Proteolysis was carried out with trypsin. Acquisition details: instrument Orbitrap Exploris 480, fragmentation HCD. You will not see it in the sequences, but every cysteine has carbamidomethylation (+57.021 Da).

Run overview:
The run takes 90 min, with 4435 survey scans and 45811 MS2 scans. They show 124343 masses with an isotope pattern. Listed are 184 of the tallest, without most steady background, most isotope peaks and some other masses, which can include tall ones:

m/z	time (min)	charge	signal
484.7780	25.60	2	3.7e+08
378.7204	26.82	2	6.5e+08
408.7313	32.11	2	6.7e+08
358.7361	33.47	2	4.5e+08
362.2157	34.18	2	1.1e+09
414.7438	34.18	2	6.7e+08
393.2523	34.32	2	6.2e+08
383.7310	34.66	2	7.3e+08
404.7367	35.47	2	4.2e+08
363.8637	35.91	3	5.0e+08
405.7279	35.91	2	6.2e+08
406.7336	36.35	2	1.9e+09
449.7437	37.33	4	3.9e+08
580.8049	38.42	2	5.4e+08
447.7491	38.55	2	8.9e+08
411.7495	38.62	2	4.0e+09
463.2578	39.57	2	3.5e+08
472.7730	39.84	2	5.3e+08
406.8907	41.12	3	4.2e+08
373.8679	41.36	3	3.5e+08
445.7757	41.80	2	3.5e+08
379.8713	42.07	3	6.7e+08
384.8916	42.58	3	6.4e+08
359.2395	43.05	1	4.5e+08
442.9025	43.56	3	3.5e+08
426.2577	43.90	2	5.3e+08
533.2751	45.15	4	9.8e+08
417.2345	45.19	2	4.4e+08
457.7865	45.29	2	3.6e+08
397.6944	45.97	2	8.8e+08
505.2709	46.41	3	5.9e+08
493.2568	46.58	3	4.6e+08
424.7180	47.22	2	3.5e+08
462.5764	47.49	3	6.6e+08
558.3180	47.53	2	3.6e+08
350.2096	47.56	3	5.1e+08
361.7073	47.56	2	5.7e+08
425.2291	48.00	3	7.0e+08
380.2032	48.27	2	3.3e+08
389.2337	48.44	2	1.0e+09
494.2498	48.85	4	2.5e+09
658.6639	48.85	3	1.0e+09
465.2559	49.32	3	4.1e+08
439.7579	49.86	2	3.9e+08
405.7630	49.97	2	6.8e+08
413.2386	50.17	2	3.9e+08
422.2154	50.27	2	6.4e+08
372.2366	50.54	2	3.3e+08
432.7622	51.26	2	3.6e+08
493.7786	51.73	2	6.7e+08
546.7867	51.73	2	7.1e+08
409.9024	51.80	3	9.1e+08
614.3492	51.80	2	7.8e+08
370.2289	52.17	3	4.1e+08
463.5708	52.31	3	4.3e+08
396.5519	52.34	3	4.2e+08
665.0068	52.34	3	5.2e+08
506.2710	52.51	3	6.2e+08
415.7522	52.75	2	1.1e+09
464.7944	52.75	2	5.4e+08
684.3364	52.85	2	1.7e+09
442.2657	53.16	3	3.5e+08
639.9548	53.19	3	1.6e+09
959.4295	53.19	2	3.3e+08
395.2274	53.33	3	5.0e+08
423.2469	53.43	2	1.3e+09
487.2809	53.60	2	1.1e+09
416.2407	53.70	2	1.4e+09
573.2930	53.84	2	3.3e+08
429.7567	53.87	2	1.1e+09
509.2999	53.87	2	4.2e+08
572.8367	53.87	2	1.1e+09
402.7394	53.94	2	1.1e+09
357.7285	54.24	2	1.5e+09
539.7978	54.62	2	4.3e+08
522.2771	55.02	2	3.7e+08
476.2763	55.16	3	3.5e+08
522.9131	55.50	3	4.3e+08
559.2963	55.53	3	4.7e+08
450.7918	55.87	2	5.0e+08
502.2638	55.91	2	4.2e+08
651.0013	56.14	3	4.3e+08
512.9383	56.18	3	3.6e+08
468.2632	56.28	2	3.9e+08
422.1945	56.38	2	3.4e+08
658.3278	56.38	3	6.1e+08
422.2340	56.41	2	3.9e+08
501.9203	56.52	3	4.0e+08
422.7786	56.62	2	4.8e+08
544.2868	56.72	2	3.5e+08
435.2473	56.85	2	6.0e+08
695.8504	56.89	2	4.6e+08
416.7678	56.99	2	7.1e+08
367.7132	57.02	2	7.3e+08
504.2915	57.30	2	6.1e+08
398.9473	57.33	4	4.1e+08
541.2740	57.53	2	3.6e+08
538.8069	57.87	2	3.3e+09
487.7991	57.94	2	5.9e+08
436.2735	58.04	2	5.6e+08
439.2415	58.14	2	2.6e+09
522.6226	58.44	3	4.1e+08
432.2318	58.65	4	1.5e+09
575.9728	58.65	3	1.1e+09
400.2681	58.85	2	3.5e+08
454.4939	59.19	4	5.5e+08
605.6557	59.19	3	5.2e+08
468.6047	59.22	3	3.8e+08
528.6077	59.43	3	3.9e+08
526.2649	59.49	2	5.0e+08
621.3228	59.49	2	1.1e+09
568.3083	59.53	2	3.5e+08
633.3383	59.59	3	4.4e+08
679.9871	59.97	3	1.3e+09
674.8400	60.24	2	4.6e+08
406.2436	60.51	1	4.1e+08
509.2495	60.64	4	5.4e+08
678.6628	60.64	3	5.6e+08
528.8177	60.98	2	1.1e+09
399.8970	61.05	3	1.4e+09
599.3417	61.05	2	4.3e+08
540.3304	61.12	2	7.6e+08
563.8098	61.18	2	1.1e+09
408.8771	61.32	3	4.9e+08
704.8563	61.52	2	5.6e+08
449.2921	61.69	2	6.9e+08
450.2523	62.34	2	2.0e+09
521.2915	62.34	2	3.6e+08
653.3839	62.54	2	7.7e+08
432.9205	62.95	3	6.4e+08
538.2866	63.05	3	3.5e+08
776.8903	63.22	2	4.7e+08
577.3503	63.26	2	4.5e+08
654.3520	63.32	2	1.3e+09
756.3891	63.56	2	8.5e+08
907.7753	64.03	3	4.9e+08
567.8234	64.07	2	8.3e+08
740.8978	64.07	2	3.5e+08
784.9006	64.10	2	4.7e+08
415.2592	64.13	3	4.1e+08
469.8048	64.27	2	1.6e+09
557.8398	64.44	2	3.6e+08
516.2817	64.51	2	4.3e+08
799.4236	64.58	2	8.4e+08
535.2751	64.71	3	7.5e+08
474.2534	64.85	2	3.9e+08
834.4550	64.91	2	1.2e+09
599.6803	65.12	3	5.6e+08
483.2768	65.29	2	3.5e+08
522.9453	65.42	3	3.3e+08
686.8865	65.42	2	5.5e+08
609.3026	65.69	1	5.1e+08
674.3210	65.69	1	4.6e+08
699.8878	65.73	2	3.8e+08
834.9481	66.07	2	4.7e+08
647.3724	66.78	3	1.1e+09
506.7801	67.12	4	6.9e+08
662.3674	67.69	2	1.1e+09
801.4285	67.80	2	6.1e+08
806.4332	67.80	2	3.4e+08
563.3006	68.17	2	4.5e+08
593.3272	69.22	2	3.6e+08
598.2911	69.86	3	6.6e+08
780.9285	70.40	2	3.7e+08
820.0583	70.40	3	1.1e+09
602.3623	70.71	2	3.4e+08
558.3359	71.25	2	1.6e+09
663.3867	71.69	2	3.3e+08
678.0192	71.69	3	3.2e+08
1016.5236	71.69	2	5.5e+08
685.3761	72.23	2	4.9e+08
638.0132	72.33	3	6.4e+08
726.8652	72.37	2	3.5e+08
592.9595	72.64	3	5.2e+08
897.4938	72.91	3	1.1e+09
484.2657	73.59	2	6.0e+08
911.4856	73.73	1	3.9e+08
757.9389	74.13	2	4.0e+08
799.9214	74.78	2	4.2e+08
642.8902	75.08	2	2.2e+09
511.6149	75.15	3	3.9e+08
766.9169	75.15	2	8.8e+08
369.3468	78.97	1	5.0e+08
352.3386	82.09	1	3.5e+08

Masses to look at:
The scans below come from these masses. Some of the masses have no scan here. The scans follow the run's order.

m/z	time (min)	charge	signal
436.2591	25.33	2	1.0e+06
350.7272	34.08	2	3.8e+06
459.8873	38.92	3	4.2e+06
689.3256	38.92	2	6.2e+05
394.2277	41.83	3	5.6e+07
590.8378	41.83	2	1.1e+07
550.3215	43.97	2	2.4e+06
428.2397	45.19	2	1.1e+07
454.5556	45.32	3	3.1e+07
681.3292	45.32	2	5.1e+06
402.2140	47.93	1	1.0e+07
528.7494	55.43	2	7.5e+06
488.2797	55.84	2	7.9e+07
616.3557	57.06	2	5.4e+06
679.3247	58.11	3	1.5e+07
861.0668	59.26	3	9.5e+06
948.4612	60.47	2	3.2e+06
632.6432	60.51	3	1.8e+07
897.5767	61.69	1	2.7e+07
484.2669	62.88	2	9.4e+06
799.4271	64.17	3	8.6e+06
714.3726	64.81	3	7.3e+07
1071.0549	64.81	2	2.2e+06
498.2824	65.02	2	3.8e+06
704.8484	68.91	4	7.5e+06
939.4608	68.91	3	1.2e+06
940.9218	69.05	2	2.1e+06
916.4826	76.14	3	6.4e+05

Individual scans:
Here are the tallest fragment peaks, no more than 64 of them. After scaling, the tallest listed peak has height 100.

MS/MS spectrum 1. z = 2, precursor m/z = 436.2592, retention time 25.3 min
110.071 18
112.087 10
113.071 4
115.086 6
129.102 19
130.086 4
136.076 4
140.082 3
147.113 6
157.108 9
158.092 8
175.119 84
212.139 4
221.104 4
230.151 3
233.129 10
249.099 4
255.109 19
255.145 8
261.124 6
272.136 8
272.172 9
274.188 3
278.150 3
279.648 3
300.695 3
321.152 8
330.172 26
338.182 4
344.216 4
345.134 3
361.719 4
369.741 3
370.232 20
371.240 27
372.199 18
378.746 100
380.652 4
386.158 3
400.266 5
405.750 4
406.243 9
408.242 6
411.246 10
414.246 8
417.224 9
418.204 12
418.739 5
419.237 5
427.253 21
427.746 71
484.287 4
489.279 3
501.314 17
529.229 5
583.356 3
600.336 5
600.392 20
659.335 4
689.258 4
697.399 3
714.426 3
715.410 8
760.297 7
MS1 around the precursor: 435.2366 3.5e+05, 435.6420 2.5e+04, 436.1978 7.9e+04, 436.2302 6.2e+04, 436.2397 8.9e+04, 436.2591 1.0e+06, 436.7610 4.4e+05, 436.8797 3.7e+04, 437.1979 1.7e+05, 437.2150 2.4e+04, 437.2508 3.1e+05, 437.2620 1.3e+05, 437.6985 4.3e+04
Peak identities: imm R-NH3 (112.09); y1-H2O (157.11); y1-NH3 (158.09); y1 (175.12); internal TK-H2O (212.14); internal TK (230.15); b2-NH3 (255.11); y2-NH3 (255.15); b2 (272.14); y2 (272.17); y5²⁺ (300.70); y6-H2O²⁺ (369.74); y6-NH3²⁺ (370.23); y6²⁺ (378.75); y3 (400.27); precursor-H2O²⁺ (427.25); precursor-NH3²⁺ (427.75); y4-NH3 (484.29); y4 (501.31); y5-NH3 (583.36); b6 (697.40)
Suggested sequence: DRVTKPR
Probability: 99%
Other contenders: none

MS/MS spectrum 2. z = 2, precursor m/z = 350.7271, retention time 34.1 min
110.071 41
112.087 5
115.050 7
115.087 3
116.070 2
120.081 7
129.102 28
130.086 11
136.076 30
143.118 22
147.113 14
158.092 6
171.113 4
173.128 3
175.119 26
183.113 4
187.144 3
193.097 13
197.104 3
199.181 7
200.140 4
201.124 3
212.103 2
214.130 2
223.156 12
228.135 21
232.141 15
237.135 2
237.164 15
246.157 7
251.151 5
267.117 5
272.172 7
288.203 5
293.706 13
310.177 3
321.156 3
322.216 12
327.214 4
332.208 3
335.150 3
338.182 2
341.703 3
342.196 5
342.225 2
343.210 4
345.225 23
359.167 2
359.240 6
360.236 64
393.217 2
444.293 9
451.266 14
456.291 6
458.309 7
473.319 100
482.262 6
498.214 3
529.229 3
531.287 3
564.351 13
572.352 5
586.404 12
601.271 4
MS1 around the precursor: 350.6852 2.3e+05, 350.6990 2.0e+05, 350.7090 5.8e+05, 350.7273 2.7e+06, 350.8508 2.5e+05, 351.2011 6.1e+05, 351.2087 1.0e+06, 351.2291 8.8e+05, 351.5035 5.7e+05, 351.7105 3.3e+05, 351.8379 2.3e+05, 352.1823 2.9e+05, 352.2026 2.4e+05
Peak identities: imm R-NH3 (112.09); b2 (115.05); y1-H2O (129.10); y1-NH3 (130.09); internal GL-CO (143.12); y1 (147.11); internal GL (171.11); a3 (200.14); internal GR (214.13); b3 (228.14); y4²⁺ (237.16); y5²⁺ (293.71); y6²⁺ (322.22); internal LGR (327.21); y3-H2O (342.23); y3-NH3 (343.21); y3 (360.24); y4-NH3 (456.29); y4 (473.32); y5 (586.40)
Suggested sequence: GGLLGRK
Probability: 70%
Other contenders: none

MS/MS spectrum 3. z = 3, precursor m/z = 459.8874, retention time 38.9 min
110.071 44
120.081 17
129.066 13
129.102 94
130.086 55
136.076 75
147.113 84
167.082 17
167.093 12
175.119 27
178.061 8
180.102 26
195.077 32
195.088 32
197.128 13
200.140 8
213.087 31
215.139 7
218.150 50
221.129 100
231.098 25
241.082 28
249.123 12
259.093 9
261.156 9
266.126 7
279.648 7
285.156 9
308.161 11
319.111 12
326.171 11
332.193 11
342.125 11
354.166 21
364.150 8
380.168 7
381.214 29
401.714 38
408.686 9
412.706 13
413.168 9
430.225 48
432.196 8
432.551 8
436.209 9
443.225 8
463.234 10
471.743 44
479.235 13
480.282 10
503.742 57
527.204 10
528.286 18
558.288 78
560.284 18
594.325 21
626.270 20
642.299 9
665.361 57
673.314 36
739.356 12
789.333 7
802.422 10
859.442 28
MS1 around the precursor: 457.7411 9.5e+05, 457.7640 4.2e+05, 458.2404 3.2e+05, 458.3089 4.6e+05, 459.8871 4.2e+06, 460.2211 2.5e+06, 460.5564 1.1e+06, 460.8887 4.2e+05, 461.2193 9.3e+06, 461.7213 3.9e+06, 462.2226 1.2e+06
Peak identities: imm H (110.07); y1-H2O (129.10); y1-NH3 (130.09); imm Y (136.08); y1 (147.11); internal GH-CO (167.09); internal GH (195.09); y2-H2O (200.14); y2 (218.15); a2 (231.10); b2-H2O (241.08); b2 (259.09); internal GHA (266.13); internal ANV (285.16); internal M(ox)GH (342.13); b3-H2O (354.17); internal GHAN (380.17); y3 (381.21); y7²⁺ (401.71); y8²⁺ (430.23); y9-CH4SO²⁺ (471.74); y4 (480.28); y9²⁺ (503.74); y10-CH4SO²⁺ (528.29); y10²⁺ (560.28); y5 (594.33); y6 (665.36); y7 (802.42); y8 (859.44)
Suggested sequence: EELM(ox)GHANVYAK
Probability: 99%
Other contenders: none

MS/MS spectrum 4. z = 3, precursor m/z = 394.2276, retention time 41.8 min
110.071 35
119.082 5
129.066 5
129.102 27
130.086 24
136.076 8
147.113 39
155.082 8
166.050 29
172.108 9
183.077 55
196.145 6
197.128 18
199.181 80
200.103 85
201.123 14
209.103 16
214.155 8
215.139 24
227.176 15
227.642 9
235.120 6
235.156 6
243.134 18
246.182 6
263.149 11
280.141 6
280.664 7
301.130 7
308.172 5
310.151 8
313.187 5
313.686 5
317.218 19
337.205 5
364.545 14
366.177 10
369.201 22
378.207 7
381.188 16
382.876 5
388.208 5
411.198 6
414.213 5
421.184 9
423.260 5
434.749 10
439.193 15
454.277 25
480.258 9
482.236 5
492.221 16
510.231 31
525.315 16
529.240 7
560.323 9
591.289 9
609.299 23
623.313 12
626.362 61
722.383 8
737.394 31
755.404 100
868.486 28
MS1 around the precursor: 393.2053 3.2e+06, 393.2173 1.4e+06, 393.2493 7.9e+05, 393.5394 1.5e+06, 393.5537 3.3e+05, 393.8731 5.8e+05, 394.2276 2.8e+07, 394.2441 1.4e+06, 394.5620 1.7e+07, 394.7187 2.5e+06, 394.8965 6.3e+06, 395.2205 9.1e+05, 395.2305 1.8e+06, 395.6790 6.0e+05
Peak identities: imm H (110.07); y1-H2O (129.10); y1-NH3 (130.09); y1 (147.11); a2 (172.11); b2-NH3 (183.08); internal II-CO (199.18); b2 (200.10); internal AH (209.10); internal IE-CO (215.14); internal II (227.18); y4²⁺ (227.64); internal IE (243.13); y2 (246.18); internal AHA (280.14); internal HAV (308.17); internal TAH (310.15); b3 (313.19); y6²⁺ (313.69); y3 (317.22); y7-H2O²⁺ (369.20); y7²⁺ (378.21); internal TAHA (381.19); y8²⁺ (434.75); internal ETAH (439.19); y4 (454.28); y5 (525.32); y6 (626.36); y7-H2O (737.39); y7 (755.40); y8 (868.49)
Suggested sequence: AQIIETAHAVK
Probability: 99%
Other contenders: none

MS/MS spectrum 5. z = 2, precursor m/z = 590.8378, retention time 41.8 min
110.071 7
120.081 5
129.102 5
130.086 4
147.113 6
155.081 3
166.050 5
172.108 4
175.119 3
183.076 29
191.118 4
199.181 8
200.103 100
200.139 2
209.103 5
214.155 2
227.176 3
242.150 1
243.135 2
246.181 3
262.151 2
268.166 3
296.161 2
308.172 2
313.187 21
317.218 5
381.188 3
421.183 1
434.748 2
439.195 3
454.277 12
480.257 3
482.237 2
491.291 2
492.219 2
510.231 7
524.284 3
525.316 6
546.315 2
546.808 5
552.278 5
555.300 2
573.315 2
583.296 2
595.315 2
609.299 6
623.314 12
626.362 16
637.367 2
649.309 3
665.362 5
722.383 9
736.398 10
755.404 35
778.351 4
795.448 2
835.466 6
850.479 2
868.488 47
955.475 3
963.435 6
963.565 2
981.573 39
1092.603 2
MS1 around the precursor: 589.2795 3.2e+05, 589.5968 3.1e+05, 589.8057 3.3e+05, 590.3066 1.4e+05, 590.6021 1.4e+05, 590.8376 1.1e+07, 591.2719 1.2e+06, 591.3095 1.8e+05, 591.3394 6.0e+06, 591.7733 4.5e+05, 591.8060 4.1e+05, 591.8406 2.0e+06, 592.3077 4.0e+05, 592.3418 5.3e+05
Same neutral mass as scan 4, at another charge and at about the same time. Recurring here: scan 4's y2, y3, y4, y5, y6, y7, y8 and y8²⁺.
Peak identities: imm H (110.07); y1-H2O (129.10); y1-NH3 (130.09); y1 (147.11); a2 (172.11); b2-NH3 (183.08); internal II-CO (199.18); b2 (200.10); internal AH (209.10); internal QI-CO (214.16); internal II (227.18); internal QI (242.15); internal IE (243.14); y2 (246.18); b3-NH3 (296.16); internal HAV (308.17); b3 (313.19); y3 (317.22); internal TAHA (381.19); y8²⁺ (434.75); internal ETAH (439.20); y4 (454.28); y9²⁺ (491.29); y5 (525.32); y10-H2O²⁺ (546.32); y10-NH3²⁺ (546.81); y6 (626.36); y7 (755.40); y8-H2O (850.48); y8 (868.49); y9-H2O (963.57); y9 (981.57); y10-NH3 (1092.60)
Suggested sequence: AQIIETAHAVK
Probability: 99%
Other contenders: none

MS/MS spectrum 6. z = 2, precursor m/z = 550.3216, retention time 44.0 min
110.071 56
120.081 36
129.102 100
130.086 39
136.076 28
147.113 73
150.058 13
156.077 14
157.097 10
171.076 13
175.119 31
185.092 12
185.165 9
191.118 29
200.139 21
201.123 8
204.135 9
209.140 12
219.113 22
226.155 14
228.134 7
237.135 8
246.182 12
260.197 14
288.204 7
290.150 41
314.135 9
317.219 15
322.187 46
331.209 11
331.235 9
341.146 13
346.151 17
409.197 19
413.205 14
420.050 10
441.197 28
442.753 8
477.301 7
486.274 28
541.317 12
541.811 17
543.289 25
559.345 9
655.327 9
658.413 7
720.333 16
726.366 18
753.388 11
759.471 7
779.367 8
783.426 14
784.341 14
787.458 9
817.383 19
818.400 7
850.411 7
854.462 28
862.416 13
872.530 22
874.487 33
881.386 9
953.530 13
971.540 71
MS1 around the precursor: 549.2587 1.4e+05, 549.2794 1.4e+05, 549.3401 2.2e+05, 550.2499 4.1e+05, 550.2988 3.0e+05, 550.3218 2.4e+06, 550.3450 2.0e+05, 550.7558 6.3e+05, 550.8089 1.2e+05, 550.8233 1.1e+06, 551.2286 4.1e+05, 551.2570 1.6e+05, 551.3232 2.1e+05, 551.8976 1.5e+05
Peak identities: y1-H2O (129.10); y1-NH3 (130.09); y1 (147.11); b2 (226.16); y2 (246.18); internal PSE (314.14); y3 (317.22); internal PSEV (413.21); y9²⁺ (486.27); precursor-H2O²⁺ (541.32); precursor-NH3²⁺ (541.81); y5 (559.35); internal PSEVLE (655.33); y6 (658.41); b7 (783.43); y7 (787.46); b8 (854.46); y8 (874.49); b9 (953.53); y9 (971.54)
Suggested sequence: KPSEVLEAVK
Probability: 99%
Other contenders: none

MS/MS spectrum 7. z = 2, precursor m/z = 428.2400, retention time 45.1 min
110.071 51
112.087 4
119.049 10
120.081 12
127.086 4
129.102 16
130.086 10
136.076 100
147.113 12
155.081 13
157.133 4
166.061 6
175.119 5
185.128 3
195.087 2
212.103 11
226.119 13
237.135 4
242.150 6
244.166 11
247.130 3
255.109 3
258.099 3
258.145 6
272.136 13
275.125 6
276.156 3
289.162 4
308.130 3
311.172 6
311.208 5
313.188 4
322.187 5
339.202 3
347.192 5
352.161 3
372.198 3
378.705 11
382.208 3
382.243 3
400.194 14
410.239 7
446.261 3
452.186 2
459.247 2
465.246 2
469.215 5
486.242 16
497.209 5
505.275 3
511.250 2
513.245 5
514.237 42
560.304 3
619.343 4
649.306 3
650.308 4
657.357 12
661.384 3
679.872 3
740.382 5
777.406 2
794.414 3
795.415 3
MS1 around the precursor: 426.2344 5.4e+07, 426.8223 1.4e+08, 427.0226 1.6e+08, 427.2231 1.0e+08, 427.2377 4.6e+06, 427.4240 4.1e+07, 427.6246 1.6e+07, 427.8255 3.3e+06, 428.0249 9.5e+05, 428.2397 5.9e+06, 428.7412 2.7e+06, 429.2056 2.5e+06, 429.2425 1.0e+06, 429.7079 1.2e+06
Peak identities: imm H (110.07); imm F (120.08); y1-H2O (129.10); y1-NH3 (130.09); y1 (147.11); b2 (237.14); y2 (244.17); b3 (352.16); y6²⁺ (378.71); b4 (465.25); internal HDIF (513.25); y5 (619.34)
Suggested sequence: VHDIFPK
Probability: 95%
Other contenders: none
Another precursor seems to contribute: RDQNYPGAIAIHHPNVAEK (5+, m/z 426.82): b2 (272.14); y2 (276.16); y3 (347.19); b3 (400.19); y4 (446.26); b4 (514.24); y5 (560.30); y6 (657.36); y7 (794.41)

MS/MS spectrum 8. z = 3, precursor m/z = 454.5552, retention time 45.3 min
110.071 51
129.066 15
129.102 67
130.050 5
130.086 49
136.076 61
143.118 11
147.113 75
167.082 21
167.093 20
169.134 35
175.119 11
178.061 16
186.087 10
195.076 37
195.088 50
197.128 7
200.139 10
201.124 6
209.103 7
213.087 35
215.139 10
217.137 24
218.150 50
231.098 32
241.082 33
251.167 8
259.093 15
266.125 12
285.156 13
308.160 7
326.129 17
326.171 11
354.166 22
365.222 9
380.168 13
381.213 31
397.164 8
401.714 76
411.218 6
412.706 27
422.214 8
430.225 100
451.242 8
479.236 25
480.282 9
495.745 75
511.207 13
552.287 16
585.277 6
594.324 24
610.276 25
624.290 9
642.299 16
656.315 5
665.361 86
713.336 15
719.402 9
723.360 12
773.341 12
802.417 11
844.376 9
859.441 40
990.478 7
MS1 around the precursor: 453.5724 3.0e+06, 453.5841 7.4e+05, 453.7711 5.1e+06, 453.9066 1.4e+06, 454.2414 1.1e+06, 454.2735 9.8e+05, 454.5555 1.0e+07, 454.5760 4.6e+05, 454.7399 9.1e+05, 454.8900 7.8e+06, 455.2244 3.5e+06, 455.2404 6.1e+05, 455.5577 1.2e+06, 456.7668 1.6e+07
Compared with scan 3, this peptide measures about 16.00 Da lighter. Shared peaks include that scan's y3, y4, y5, y6, y7, y7²⁺, y8 and y8²⁺. Shifted by that mass, divided by the ion's charge: that scan's y9²⁺ to 495.75, y10²⁺ to 552.29.
Peak identities: imm H (110.07); y1-H2O (129.10); y1-NH3 (130.09); imm Y (136.08); y1 (147.11); internal GH-CO (167.09); internal AN (186.09); internal GH (195.09); y2-H2O (200.14); y2-NH3 (201.12); internal HA (209.10); y2 (218.15); a2 (231.10); b2-H2O (241.08); b2 (259.09); internal GHA (266.13); internal ANV (285.16); internal MGH (326.13); b3-H2O (354.17); internal GHAN (380.17); y3 (381.21); internal MGHA (397.16); y7²⁺ (401.71); internal HANV (422.21); y8²⁺ (430.23); y4 (480.28); y9²⁺ (495.75); y10²⁺ (552.29); y5 (594.32); y6 (665.36); y7 (802.42); y8 (859.44); y9 (990.48)
Suggested sequence: EELMGHANVYAK
Probability: 99%
Other contenders: none

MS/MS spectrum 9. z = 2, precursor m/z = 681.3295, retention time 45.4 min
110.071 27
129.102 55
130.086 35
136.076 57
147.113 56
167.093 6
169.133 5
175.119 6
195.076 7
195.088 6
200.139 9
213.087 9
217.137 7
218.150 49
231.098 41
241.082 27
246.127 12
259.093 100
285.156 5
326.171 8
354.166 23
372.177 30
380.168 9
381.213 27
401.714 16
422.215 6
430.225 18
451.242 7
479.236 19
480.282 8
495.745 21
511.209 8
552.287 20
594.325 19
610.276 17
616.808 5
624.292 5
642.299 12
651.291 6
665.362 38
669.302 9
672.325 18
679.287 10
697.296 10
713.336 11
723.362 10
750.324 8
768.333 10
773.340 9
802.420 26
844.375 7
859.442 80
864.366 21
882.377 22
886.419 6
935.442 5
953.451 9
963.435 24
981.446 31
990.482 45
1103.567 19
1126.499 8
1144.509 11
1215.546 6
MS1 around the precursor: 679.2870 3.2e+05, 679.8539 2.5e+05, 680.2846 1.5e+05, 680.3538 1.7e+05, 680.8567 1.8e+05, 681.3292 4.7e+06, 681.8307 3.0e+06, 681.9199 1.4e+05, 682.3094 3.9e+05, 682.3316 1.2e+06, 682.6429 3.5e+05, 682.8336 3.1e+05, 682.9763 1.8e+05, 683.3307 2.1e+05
The same neutral mass as scan 8, at another charge and at about the same time. Recurring here: scan 8's y6, y7, y7²⁺, y8, y8²⁺, y9, y9²⁺ and y10²⁺.
Peak identities: imm H (110.07); y1-H2O (129.10); y1-NH3 (130.09); imm Y (136.08); y1 (147.11); internal GH-CO (167.09); internal GH (195.09); y2-H2O (200.14); y2 (218.15); a2 (231.10); b2-H2O (241.08); b2 (259.09); internal ANV (285.16); b3-H2O (354.17); b3 (372.18); internal GHAN (380.17); y3 (381.21); y7²⁺ (401.71); internal HANV (422.22); y8²⁺ (430.23); y4 (480.28); y9²⁺ (495.75); y10²⁺ (552.29); y5 (594.33); y11²⁺ (616.81); y6 (665.36); a6 (669.30); precursor-H2O²⁺ (672.33); b6-H2O (679.29); b6 (697.30); b7-H2O (750.32); b7 (768.33); y7 (802.42); y8 (859.44); b8-H2O (864.37); b8 (882.38); a9 (953.45); b9-H2O (963.44); b9 (981.45); y9 (990.48); y10 (1103.57); b10-H2O (1126.50); b10 (1144.51); b11 (1215.55)
Suggested sequence: EELMGHANVYAK
Probability: 99%
Other contenders: none

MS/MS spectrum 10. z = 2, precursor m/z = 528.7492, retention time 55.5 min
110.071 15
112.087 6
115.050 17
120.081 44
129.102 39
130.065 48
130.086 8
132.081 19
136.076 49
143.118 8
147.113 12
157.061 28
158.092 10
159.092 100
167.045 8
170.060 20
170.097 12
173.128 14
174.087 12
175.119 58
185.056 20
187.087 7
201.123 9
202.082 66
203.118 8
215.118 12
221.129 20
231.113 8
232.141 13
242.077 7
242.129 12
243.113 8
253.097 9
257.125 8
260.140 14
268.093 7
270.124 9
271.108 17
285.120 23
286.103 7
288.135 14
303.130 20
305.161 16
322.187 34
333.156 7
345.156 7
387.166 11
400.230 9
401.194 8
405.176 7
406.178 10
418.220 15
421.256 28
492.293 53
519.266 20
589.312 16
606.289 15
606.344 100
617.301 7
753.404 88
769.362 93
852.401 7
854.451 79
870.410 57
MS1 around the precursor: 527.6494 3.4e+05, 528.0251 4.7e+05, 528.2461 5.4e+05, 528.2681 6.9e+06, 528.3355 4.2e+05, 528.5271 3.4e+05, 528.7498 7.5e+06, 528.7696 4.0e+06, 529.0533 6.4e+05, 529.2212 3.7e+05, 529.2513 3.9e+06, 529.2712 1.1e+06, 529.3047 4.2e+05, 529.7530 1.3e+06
Peak identities: imm R-NH3 (112.09); imm Y (136.08); y1-NH3 (158.09); imm W (159.09); y1 (175.12); y2 (232.14); y4²⁺ (260.14); b2-H2O (270.12); b2 (288.14); internal TWG (345.16); y3-NH3 (401.19); y3 (418.22); y4 (519.27); y6 (769.36); y7-H2O (852.40); y7 (870.41)
Suggested sequence: WTYSTWGR
Probability: 99%
Other contenders: none

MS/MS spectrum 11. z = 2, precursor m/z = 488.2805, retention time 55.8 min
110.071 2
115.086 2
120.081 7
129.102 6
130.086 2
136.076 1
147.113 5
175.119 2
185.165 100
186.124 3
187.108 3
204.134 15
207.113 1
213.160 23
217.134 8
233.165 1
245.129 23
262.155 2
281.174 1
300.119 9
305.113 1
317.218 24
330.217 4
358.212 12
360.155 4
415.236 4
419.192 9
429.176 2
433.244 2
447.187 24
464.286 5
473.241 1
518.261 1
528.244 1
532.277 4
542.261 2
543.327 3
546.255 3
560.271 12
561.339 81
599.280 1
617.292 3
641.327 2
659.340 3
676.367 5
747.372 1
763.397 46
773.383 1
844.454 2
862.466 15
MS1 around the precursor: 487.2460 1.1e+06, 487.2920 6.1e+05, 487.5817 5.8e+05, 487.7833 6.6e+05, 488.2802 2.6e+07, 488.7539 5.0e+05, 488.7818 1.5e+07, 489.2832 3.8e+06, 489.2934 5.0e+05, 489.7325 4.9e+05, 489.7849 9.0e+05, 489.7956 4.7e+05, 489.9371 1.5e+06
Peak identities: imm F (120.08); y1-H2O (129.10); y1-NH3 (130.09); y1 (147.11); a2 (185.17); y2-H2O (186.12); y2-NH3 (187.11); y2 (204.13); b2 (213.16); internal PF-CO (217.13); internal PF (245.13); y5²⁺ (281.17); internal SDP (300.12); y3 (317.22); internal PFI (358.21); internal DPF (360.16); internal PFIG (415.24); internal SDPF (447.19); y4 (464.29); internal DPFI (473.24); y5 (561.34); b6-H2O (641.33); b6 (659.34); y6 (676.37); y7 (763.40); y8-H2O (844.45); y8 (862.47)
Suggested sequence: IVSDPFIGK
Probability: 99%
Other contenders: none

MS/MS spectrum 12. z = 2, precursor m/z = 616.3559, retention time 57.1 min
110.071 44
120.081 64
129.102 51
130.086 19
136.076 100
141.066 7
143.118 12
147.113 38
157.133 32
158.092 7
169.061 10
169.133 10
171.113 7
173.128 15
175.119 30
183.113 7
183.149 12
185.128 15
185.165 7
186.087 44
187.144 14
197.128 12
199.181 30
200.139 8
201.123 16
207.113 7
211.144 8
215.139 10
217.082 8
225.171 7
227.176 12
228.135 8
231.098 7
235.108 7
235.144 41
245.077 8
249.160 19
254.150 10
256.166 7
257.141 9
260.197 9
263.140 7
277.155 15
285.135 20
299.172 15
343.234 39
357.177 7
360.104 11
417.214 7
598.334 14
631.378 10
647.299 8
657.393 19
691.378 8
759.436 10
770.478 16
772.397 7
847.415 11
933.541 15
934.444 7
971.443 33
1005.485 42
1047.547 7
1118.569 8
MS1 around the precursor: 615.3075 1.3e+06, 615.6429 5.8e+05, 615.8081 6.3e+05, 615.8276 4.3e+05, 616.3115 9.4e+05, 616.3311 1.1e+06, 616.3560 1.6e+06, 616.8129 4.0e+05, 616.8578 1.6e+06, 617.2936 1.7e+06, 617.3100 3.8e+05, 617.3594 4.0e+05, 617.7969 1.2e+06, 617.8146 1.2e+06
Peak identities: y1-H2O (129.10); y1-NH3 (130.09); imm Y (136.08); y1 (147.11); a2 (158.09); b2-NH3 (169.06); b2 (186.09); internal GVP (254.15); b3 (299.17); y3 (343.23); y7 (657.39); y8 (770.48); b8-H2O (772.40); y9 (933.54)
Suggested sequence: ANIYLGTGVPVK
Probability: 99%
Other contenders: none
Another precursor seems to contribute: ILGTSIEDIDR (2+, m/z 616.33): y1 (175.12); b2 (227.18); y5 (647.30); y7 (847.42); y9 (1005.49); y10 (1118.57)

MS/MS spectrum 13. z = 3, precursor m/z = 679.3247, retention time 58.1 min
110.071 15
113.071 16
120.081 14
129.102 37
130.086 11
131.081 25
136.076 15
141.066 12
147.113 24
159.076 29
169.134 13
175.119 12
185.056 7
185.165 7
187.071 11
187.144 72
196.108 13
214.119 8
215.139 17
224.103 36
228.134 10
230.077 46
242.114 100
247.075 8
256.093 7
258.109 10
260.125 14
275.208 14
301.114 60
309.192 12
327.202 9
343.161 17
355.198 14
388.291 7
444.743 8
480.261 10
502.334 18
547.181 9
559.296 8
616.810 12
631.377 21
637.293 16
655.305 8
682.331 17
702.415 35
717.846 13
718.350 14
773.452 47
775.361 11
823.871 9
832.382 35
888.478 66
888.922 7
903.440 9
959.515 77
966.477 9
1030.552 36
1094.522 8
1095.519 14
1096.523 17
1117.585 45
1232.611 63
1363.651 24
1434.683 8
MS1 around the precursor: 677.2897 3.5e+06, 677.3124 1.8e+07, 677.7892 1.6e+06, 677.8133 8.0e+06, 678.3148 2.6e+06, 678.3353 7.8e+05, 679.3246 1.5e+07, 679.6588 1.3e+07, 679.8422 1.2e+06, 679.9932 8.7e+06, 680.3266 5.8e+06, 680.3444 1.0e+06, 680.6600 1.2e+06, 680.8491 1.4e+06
Peak identities: y1-H2O (129.10); y1-NH3 (130.09); a2 (131.08); b2-H2O (141.07); y1 (147.11); b2 (159.08); internal DA (187.07); internal TI-CO (187.14); internal TI (215.14); internal IN (228.13); internal ND (230.08); b3-H2O (242.11); internal MD (247.08); internal AAD (258.11); b3 (260.13); y2 (275.21); internal NDA (301.11); internal IND (343.16); b4-H2O (355.20); y3 (388.29); y8²⁺ (444.74); y9²⁺ (480.26); y4 (502.33); y11²⁺ (559.30); y12²⁺ (616.81); y5 (631.38); b7-H2O (655.31); y13²⁺ (682.33); y6 (702.42); y14²⁺ (717.85); y14²⁺ iso1 (718.35); y7 (773.45); y15²⁺ (775.36); y16-NH3²⁺ (823.87); y16²⁺ (832.38); y8 (888.48); y17²⁺ (888.92); y9 (959.52); y10 (1030.55); y11 (1117.59); y12 (1232.61); y13 (1363.65); y14 (1434.68)
Suggested sequence: GTTINDAMDSAADAAENLKK
Probability: 99%
Other contenders: none

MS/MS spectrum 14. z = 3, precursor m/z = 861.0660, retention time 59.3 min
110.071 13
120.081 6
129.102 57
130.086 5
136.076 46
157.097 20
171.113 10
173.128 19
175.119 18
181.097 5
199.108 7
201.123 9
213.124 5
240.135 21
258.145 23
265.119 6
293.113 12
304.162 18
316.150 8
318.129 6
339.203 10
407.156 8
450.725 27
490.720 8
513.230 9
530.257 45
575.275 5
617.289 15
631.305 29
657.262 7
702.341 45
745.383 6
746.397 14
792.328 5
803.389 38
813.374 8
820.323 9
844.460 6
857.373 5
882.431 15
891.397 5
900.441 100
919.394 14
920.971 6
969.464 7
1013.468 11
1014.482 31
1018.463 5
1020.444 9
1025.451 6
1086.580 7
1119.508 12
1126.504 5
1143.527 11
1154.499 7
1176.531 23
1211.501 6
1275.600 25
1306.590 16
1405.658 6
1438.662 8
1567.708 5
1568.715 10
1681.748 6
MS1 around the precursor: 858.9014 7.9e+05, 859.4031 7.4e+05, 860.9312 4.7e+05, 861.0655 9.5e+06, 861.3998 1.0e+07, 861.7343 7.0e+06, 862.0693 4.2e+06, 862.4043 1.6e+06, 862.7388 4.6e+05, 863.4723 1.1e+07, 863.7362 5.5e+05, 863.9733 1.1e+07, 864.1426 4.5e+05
Peak identities: imm H (110.07); imm F (120.08); a2 (129.10); imm Y (136.08); b2 (157.10); internal PT-CO (171.11); internal VT-CO (173.13); y1 (175.12); internal PT-H2O (181.10); internal PT (199.11); internal VT (201.12); b3-H2O (240.14); b3 (258.15); internal YE-CO (265.12); internal YE (293.11); y2 (304.16); internal TVD (316.15); b4-H2O (339.20); internal YEN (407.16); y8²⁺ (450.73); y4-NH3 (513.23); y4 (530.26); y5 (631.31); y6 (702.34); y7 (803.39); y8-H2O (882.43); y8 (900.44); b9 (1013.47); y9 (1014.48); y10-NH3 (1126.50); y10 (1143.53); b10 (1176.53); b11 (1275.60); y11 (1306.59); y12 (1405.66); b12 (1438.66); b13 (1567.71); y13 (1568.72); b14 (1681.75)
Suggested sequence: GVTVDEFQHYVYENPTATPEER
Probability: 99%
Other contenders: none

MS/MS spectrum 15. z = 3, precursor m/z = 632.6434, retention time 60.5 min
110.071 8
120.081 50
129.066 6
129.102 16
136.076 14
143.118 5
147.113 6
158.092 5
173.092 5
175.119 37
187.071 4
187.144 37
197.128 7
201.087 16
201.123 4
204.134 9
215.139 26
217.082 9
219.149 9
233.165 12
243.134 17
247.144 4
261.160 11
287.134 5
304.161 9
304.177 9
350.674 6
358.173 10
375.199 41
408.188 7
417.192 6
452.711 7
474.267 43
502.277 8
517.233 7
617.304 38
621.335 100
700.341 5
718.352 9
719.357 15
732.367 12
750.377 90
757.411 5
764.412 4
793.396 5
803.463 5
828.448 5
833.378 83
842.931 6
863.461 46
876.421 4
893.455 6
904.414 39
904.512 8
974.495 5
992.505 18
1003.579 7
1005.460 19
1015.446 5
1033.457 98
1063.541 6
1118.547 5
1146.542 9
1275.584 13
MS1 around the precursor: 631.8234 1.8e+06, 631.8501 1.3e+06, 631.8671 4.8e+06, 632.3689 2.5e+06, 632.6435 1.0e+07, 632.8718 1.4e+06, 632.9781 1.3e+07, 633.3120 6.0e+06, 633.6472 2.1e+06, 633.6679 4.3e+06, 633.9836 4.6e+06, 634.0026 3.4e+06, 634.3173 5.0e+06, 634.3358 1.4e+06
Peak identities: imm F (120.08); y1-NH3 (158.09); internal AE-CO (173.09); y1 (175.12); internal DA (187.07); internal AE (201.09); internal EL-CO (215.14); internal TD (217.08); internal FV-CO (219.15); internal EL (243.13); internal FV (247.14); y2-NH3 (287.13); y2 (304.16); b2 (304.18); b6-H2O²⁺ (350.67); y3-NH3 (358.17); y3 (375.20); b7-H2O²⁺ (408.19); b7²⁺ (417.19); b8²⁺ (452.71); y4 (474.27); b4 (502.28); b9²⁺ (517.23); b5 (617.30); y5 (621.34); b6-H2O (700.34); b6 (718.35); y6-H2O (732.37); y6 (750.38); b7 (833.38); y7 (863.46); a8 (876.42); b8 (904.41); y8-H2O (974.50); y8 (992.51); a9 (1005.46); b9-H2O (1015.45); b9 (1033.46); y9 (1063.54); a10 (1118.55); b10 (1146.54); b11 (1275.58)
Suggested sequence: RFPTDTDAELEFVAER
Probability: 99%
Other contenders: none

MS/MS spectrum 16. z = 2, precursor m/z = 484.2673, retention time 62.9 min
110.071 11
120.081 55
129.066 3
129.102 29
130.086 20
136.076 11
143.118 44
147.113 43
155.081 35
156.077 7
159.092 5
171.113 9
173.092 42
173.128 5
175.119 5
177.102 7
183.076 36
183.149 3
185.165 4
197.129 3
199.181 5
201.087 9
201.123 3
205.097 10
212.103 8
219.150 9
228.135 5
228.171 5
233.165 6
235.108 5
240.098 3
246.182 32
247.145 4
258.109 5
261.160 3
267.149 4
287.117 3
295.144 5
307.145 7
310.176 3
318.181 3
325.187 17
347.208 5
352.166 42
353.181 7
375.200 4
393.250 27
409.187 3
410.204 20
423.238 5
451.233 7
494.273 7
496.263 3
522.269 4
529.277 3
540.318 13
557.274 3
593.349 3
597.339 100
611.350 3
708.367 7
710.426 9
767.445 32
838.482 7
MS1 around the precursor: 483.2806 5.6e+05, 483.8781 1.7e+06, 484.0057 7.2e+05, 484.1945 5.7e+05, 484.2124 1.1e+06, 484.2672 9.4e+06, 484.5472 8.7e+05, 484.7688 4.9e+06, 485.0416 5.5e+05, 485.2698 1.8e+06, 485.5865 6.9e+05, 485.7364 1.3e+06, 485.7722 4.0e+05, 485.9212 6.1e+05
Peak identities: imm F (120.08); internal AG (129.07); y1-H2O (129.10); y1-NH3 (130.09); internal GL-CO (143.12); y1 (147.11); internal GL (171.11); a2 (173.09); internal GF-CO (177.10); b2-H2O (183.08); b2 (201.09); internal GF (205.10); internal FV-CO (219.15); internal GLG (228.14); y2-H2O (228.17); b3-H2O (240.10); y2 (246.18); internal FV (247.15); b3 (258.11); internal FF-CO (267.15); internal FF (295.14); internal LGF (318.18); internal GFF (352.17); b4-H2O (353.18); internal GLGF (375.20); y3 (393.25); b5-H2O (410.20); internal GFFV (451.23); y4 (540.32); b6-H2O (557.27); y5 (597.34); y6 (710.43); y7 (767.45); y8 (838.48)
Suggested sequence: EAGLGFFVK
Probability: 99%
Other contenders: none

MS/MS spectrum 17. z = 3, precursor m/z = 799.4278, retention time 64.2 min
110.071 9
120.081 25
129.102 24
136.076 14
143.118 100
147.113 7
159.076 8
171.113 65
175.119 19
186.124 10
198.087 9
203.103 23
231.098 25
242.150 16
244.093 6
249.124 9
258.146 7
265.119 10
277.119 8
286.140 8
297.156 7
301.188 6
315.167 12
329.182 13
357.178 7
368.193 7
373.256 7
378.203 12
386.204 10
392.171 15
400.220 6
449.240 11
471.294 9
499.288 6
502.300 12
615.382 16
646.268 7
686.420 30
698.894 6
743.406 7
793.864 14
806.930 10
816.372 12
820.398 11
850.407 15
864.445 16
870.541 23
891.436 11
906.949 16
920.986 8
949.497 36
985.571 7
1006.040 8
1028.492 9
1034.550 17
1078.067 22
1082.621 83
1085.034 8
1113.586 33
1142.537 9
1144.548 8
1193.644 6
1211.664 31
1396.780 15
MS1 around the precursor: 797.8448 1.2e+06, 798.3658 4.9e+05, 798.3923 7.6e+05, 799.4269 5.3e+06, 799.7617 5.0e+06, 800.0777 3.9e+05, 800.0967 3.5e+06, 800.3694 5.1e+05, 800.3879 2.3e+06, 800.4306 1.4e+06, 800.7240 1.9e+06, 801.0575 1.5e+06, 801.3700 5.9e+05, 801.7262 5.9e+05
Peak identities: a2 (143.12); internal AS (159.08); b2 (171.11); y1 (175.12); internal GK (186.12); b3 (242.15); internal KE (258.15); internal GID (286.14); internal EGK-H2O (297.16); a4 (301.19); internal EGK (315.17); b4 (329.18); b5-H2O (368.19); y3 (373.26); b5 (386.20); a6 (471.29); b6 (499.29); y4 (502.30); y5 (615.38); y6 (686.42); y13²⁺ (698.89); y15²⁺ (806.93); y16²⁺ (864.45); y8 (870.54); y17²⁺ (920.99); y18²⁺ (949.50); y9 (985.57); y19²⁺ (1006.04); y20²⁺ (1034.55); y21²⁺ (1078.07); y10 (1082.62); y22²⁺ (1113.59); y11-H2O (1193.64); y11 (1211.66); y13 (1396.78)
Suggested sequence: AVASGLGIDSEGKEPDALALEVVR
Probability: 99%
Other contenders: none

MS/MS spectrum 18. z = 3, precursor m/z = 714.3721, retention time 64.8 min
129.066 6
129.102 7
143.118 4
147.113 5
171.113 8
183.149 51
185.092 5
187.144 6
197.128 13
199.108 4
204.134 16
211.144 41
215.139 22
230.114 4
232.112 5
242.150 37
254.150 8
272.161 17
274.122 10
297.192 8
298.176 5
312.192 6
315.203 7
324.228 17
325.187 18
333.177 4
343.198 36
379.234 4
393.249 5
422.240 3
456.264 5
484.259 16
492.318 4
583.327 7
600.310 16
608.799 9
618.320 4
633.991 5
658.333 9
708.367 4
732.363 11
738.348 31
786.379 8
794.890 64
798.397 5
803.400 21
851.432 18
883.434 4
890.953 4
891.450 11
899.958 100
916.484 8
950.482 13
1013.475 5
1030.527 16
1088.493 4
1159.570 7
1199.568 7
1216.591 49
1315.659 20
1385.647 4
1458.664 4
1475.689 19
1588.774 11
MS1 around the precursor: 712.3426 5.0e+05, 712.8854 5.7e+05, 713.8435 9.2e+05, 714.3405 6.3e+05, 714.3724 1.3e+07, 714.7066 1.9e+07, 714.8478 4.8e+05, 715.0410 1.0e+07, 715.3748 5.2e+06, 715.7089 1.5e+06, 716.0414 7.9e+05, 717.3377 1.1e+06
Peak identities: b2 (129.07); y1-H2O (129.10); internal GL-CO (143.12); y1 (147.11); internal GL (171.11); internal PI-CO (183.15); internal LT-CO (187.14); internal LT-H2O (197.13); internal TP (199.11); y2 (204.13); internal PI (211.14); internal LT (215.14); b3 (242.15); internal GLT-H2O (254.15); internal GLT (272.16); internal LC (274.12); internal LTP (312.19); a4 (315.20); internal PIL (324.23); b4-H2O (325.19); y3 (333.18); b4 (343.20); b5-H2O (422.24); internal PILC (484.26); internal PILCV (583.33); y5-H2O (600.31); y11²⁺ (608.80); y5 (618.32); y17³⁺ (633.99); y12²⁺ (658.33); precursor-H2O³⁺ (708.37); y6 (732.36); y13²⁺ (738.35); y7-NH3 (786.38); y14²⁺ (794.89); y7 (803.40); y15²⁺ (851.43); y16-H2O²⁺ (890.95); y16-NH3²⁺ (891.45); y16²⁺ (899.96); y8 (916.48); y17²⁺ (950.48); y9 (1030.53); y10 (1159.57); y11-NH3 (1199.57); y11 (1216.59); y12 (1315.66); y13-NH3 (1458.66); y13 (1475.69); y14 (1588.77)
Suggested sequence: AGLTPILCVGENLANREEGK
Probability: 99%
Other contenders: none

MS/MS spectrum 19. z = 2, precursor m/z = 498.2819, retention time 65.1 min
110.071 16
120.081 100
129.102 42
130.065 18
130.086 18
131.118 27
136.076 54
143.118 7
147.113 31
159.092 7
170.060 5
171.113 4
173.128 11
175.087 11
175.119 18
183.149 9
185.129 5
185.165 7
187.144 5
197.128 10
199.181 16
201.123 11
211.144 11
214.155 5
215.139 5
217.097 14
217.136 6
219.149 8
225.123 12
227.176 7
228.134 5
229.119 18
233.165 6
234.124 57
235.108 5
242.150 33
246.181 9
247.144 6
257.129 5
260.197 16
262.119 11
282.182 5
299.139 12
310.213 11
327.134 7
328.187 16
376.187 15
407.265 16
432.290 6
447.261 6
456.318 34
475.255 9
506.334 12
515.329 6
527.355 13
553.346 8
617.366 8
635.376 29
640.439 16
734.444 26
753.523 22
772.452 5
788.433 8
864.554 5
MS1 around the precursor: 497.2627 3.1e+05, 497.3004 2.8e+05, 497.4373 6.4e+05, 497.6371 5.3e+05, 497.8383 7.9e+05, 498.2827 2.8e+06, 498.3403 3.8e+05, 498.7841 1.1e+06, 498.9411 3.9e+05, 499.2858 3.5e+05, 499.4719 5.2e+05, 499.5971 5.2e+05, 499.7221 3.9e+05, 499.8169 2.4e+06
Peak identities: imm F (120.08); y1-H2O (129.10); y1-NH3 (130.09); y1 (147.11); a2 (234.12); y2 (260.20); b2 (262.12); internal VEV (328.19); internal FVE (376.19); y3 (407.27); internal FVEV (475.26); y4 (506.33); y5-H2O (617.37); y5 (635.38); y6 (734.44)
Suggested sequence: NFVEVFIK
Probability: 99%
Other contenders: none

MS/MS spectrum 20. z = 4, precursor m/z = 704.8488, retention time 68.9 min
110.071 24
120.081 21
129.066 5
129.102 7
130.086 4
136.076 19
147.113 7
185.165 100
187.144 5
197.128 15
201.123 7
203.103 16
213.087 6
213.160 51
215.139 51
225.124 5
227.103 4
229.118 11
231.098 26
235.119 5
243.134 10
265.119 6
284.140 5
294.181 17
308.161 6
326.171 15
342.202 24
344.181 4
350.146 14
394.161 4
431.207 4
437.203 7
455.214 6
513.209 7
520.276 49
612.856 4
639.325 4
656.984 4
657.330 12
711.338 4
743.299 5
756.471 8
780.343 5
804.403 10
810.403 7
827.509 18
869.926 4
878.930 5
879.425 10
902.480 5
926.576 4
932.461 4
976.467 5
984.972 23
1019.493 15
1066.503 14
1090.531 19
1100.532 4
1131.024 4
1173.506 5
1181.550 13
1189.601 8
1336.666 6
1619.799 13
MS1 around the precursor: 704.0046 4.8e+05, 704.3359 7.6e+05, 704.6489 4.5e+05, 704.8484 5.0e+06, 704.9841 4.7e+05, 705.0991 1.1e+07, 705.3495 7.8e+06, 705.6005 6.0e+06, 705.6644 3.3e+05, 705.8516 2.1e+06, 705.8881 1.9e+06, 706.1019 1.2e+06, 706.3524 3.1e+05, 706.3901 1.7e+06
Peak identities: imm H (110.07); imm F (120.08); y1-H2O (129.10); y1-NH3 (130.09); imm Y (136.08); y1 (147.11); a2 (185.17); internal IT-CO (187.14); internal IT-H2O (197.13); internal VE-CO (201.12); internal TE-CO (203.10); internal PD (213.09); b2 (213.16); internal IT (215.14); internal EI-H2O (225.12); internal PE (227.10); internal VE (229.12); internal TE (231.10); internal HP (235.12); internal EI (243.13); internal PW (284.14); y2 (294.18); internal EIT-H2O (326.17); b3 (342.20); internal EIT (344.18); internal PDH (350.15); internal TEY (394.16); internal PWF (431.21); internal YPDH (513.21); y4 (520.28); y5-H2O (639.33); y16³⁺ (656.98); y5 (657.33); y17³⁺ (711.34); internal PDHPWF (780.34); y6 (804.40); y13²⁺ (810.40); y14-H2O²⁺ (869.93); y14²⁺ (878.93); y14²⁺ iso1 (879.43); y7 (932.46); y16-NH3²⁺ (976.47); y16²⁺ (984.97); y8 (1019.49); y17²⁺ (1066.50); y9 (1090.53); y18²⁺ (1131.02); y19²⁺ (1181.55); y10 (1189.60); y11 (1336.67); y13 (1619.80)
Suggested sequence: LVEITEYPDHPWFVASQFHPEFK
Probability: 99%
Other contenders: none

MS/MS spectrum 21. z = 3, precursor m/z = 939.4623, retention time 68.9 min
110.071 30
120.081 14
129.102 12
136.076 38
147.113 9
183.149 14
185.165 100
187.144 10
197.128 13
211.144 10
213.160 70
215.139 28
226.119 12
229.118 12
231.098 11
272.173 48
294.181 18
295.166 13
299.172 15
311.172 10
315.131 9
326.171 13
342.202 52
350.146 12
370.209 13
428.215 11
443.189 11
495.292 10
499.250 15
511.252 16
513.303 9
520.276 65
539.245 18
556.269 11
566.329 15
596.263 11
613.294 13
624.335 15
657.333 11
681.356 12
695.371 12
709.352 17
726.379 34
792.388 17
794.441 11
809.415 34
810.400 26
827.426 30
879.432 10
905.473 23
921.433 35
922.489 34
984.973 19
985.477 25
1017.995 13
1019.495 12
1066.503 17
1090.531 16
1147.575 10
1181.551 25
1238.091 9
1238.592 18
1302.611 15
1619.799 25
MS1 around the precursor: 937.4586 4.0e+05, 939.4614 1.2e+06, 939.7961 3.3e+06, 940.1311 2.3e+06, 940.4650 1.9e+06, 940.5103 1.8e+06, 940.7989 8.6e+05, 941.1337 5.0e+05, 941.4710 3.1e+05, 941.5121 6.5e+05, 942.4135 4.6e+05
The same neutral mass as scan 20, in a different charge state and at about the same time. Recurring here: that scan's y5, y8, y9, y13, y13²⁺, y16²⁺, y17²⁺ and y19²⁺.
Peak identities: imm H (110.07); imm F (120.08); y1-H2O (129.10); imm Y (136.08); y1 (147.11); a2 (185.17); internal IT-CO (187.14); internal IT-H2O (197.13); b2 (213.16); internal IT (215.14); internal VE (229.12); internal TE (231.10); y2 (294.18); b3 (342.20); internal PDH (350.15); y4 (520.28); y5 (657.33); y13²⁺ (810.40); y16²⁺ (984.97); y16²⁺ iso1 (985.48); y8 (1019.50); y17²⁺ (1066.50); y9 (1090.53); y19²⁺ (1181.55); y20²⁺ (1238.09); y20²⁺ iso1 (1238.59); y21²⁺ (1302.61); y13 (1619.80)
Suggested sequence: LVEITEYPDHPWFVASQFHPEFK
Probability: 99%
Other contenders: none

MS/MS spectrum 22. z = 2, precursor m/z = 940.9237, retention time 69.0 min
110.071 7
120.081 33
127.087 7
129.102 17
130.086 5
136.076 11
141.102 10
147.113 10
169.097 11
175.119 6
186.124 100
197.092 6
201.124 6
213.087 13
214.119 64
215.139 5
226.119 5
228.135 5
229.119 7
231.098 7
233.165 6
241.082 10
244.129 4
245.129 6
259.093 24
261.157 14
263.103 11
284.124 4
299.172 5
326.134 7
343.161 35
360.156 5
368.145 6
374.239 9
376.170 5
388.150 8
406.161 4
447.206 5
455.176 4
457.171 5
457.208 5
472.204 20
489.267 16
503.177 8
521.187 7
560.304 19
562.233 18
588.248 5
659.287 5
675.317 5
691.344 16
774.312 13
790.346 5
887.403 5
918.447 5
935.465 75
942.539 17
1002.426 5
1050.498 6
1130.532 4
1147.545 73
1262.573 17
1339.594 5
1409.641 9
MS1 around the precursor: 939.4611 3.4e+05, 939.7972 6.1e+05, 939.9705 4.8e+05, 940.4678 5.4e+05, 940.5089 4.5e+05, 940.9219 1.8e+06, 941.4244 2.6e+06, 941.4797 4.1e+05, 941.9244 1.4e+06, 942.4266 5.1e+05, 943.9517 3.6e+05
Peak identities: imm F (120.08); y1-H2O (129.10); y1-NH3 (130.09); y1 (147.11); a2 (186.12); b2-NH3 (197.09); internal VE-CO (201.12); internal DP (213.09); b2 (214.12); internal LN (228.14); internal VE (229.12); internal EE-CO (231.10); internal EE-H2O (241.08); y2-NH3 (244.13); internal PF (245.13); internal EE (259.09); y2 (261.16); internal FD (263.10); b3-NH3 (326.13); b3 (343.16); internal FDP (360.16); y3 (374.24); internal PFM (376.17); internal EEF-H2O (388.15); internal EEF (406.16); internal PFMA (447.21); b4-NH3 (455.18); internal PDPF (457.21); b4 (472.20); y4 (489.27); internal EEFD (521.19); y5 (560.30); internal PFMAD (562.23); internal PDPFM (588.25); internal PDPFMA (659.29); internal PFMADL (675.32); y6 (691.34); y8-NH3 (918.45); y8 (935.47); y9 (1050.50); y10 (1147.55); y11 (1262.57); y12 (1409.64)
Suggested sequence: NVEEFDPDPFMADLNK
Probability: 99%
Other contenders: none

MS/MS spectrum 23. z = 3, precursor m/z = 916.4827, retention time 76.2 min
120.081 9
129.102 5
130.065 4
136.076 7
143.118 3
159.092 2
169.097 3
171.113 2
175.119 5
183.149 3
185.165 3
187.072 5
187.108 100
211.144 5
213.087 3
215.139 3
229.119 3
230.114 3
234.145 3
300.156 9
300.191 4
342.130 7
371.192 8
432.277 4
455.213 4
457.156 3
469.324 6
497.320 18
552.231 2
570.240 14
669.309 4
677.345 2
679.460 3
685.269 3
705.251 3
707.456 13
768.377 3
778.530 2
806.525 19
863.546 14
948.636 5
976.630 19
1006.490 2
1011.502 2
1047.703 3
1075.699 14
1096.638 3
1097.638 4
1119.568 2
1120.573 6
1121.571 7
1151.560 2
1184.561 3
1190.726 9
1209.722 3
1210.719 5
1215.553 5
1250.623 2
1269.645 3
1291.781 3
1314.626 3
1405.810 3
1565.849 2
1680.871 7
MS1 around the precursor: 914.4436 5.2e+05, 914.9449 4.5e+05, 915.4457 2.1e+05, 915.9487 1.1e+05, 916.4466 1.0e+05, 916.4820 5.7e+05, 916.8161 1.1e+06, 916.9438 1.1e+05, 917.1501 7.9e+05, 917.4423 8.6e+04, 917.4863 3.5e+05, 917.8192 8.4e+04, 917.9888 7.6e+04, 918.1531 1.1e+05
Peak identities: internal GI-CO (143.12); y2-H2O (169.10); internal GI (171.11); internal IP-CO (183.15); y2 (187.11); internal IP (211.14); internal DP (213.09); internal ID (229.12); y3 (300.19); internal PDE (342.13); b8²⁺ (432.28); internal PDEI (455.21); internal DPDE (457.16); a4 (469.32); b4 (497.32); internal PDEID (570.24); internal PDEIDV (669.31); a6 (679.46); b6 (707.46); a7 (778.53); b7 (806.53); b8 (863.55); a9 (948.64); b9 (976.63); b18²⁺ (1011.50); a10 (1047.70); b10 (1075.70); b11 (1190.73); b12 (1291.78); b13 (1405.81); b14 (1565.85); b15 (1680.87)
Suggested sequence: RLNIPIVGIVDTNCDPDEIDVVIPA
Probability: 99%
Other contenders: none

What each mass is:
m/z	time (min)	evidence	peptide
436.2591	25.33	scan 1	DRVTKPR
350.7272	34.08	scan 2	GGLLGRK (uncertain)
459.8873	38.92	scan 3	EELM(ox)GHANVYAK
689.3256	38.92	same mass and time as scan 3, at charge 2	EELM(ox)GHANVYAK
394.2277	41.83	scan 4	AQIIETAHAVK
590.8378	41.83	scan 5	AQIIETAHAVK
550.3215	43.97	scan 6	KPSEVLEAVK
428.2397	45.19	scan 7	VHDIFPK
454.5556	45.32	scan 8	EELMGHANVYAK
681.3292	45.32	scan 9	EELMGHANVYAK
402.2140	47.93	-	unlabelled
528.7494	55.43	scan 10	WTYSTWGR
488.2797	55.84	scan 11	IVSDPFIGK
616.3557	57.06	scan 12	ANIYLGTGVPVK
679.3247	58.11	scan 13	GTTINDAMDSAADAAENLKK
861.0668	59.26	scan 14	GVTVDEFQHYVYENPTATPEER
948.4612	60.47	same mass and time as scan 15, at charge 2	RFPTDTDAELEFVAER
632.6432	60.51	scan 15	RFPTDTDAELEFVAER
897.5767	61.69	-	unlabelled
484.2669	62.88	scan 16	EAGLGFFVK
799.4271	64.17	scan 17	AVASGLGIDSEGKEPDALALEVVR
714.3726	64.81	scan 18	AGLTPILCVGENLANREEGK
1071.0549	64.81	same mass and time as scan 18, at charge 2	AGLTPILCVGENLANREEGK
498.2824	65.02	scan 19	NFVEVFIK
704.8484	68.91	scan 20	LVEITEYPDHPWFVASQFHPEFK
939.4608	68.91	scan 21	LVEITEYPDHPWFVASQFHPEFK
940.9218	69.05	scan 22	NVEEFDPDPFMADLNK
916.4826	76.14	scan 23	RLNIPIVGIVDTNCDPDEIDVVIPA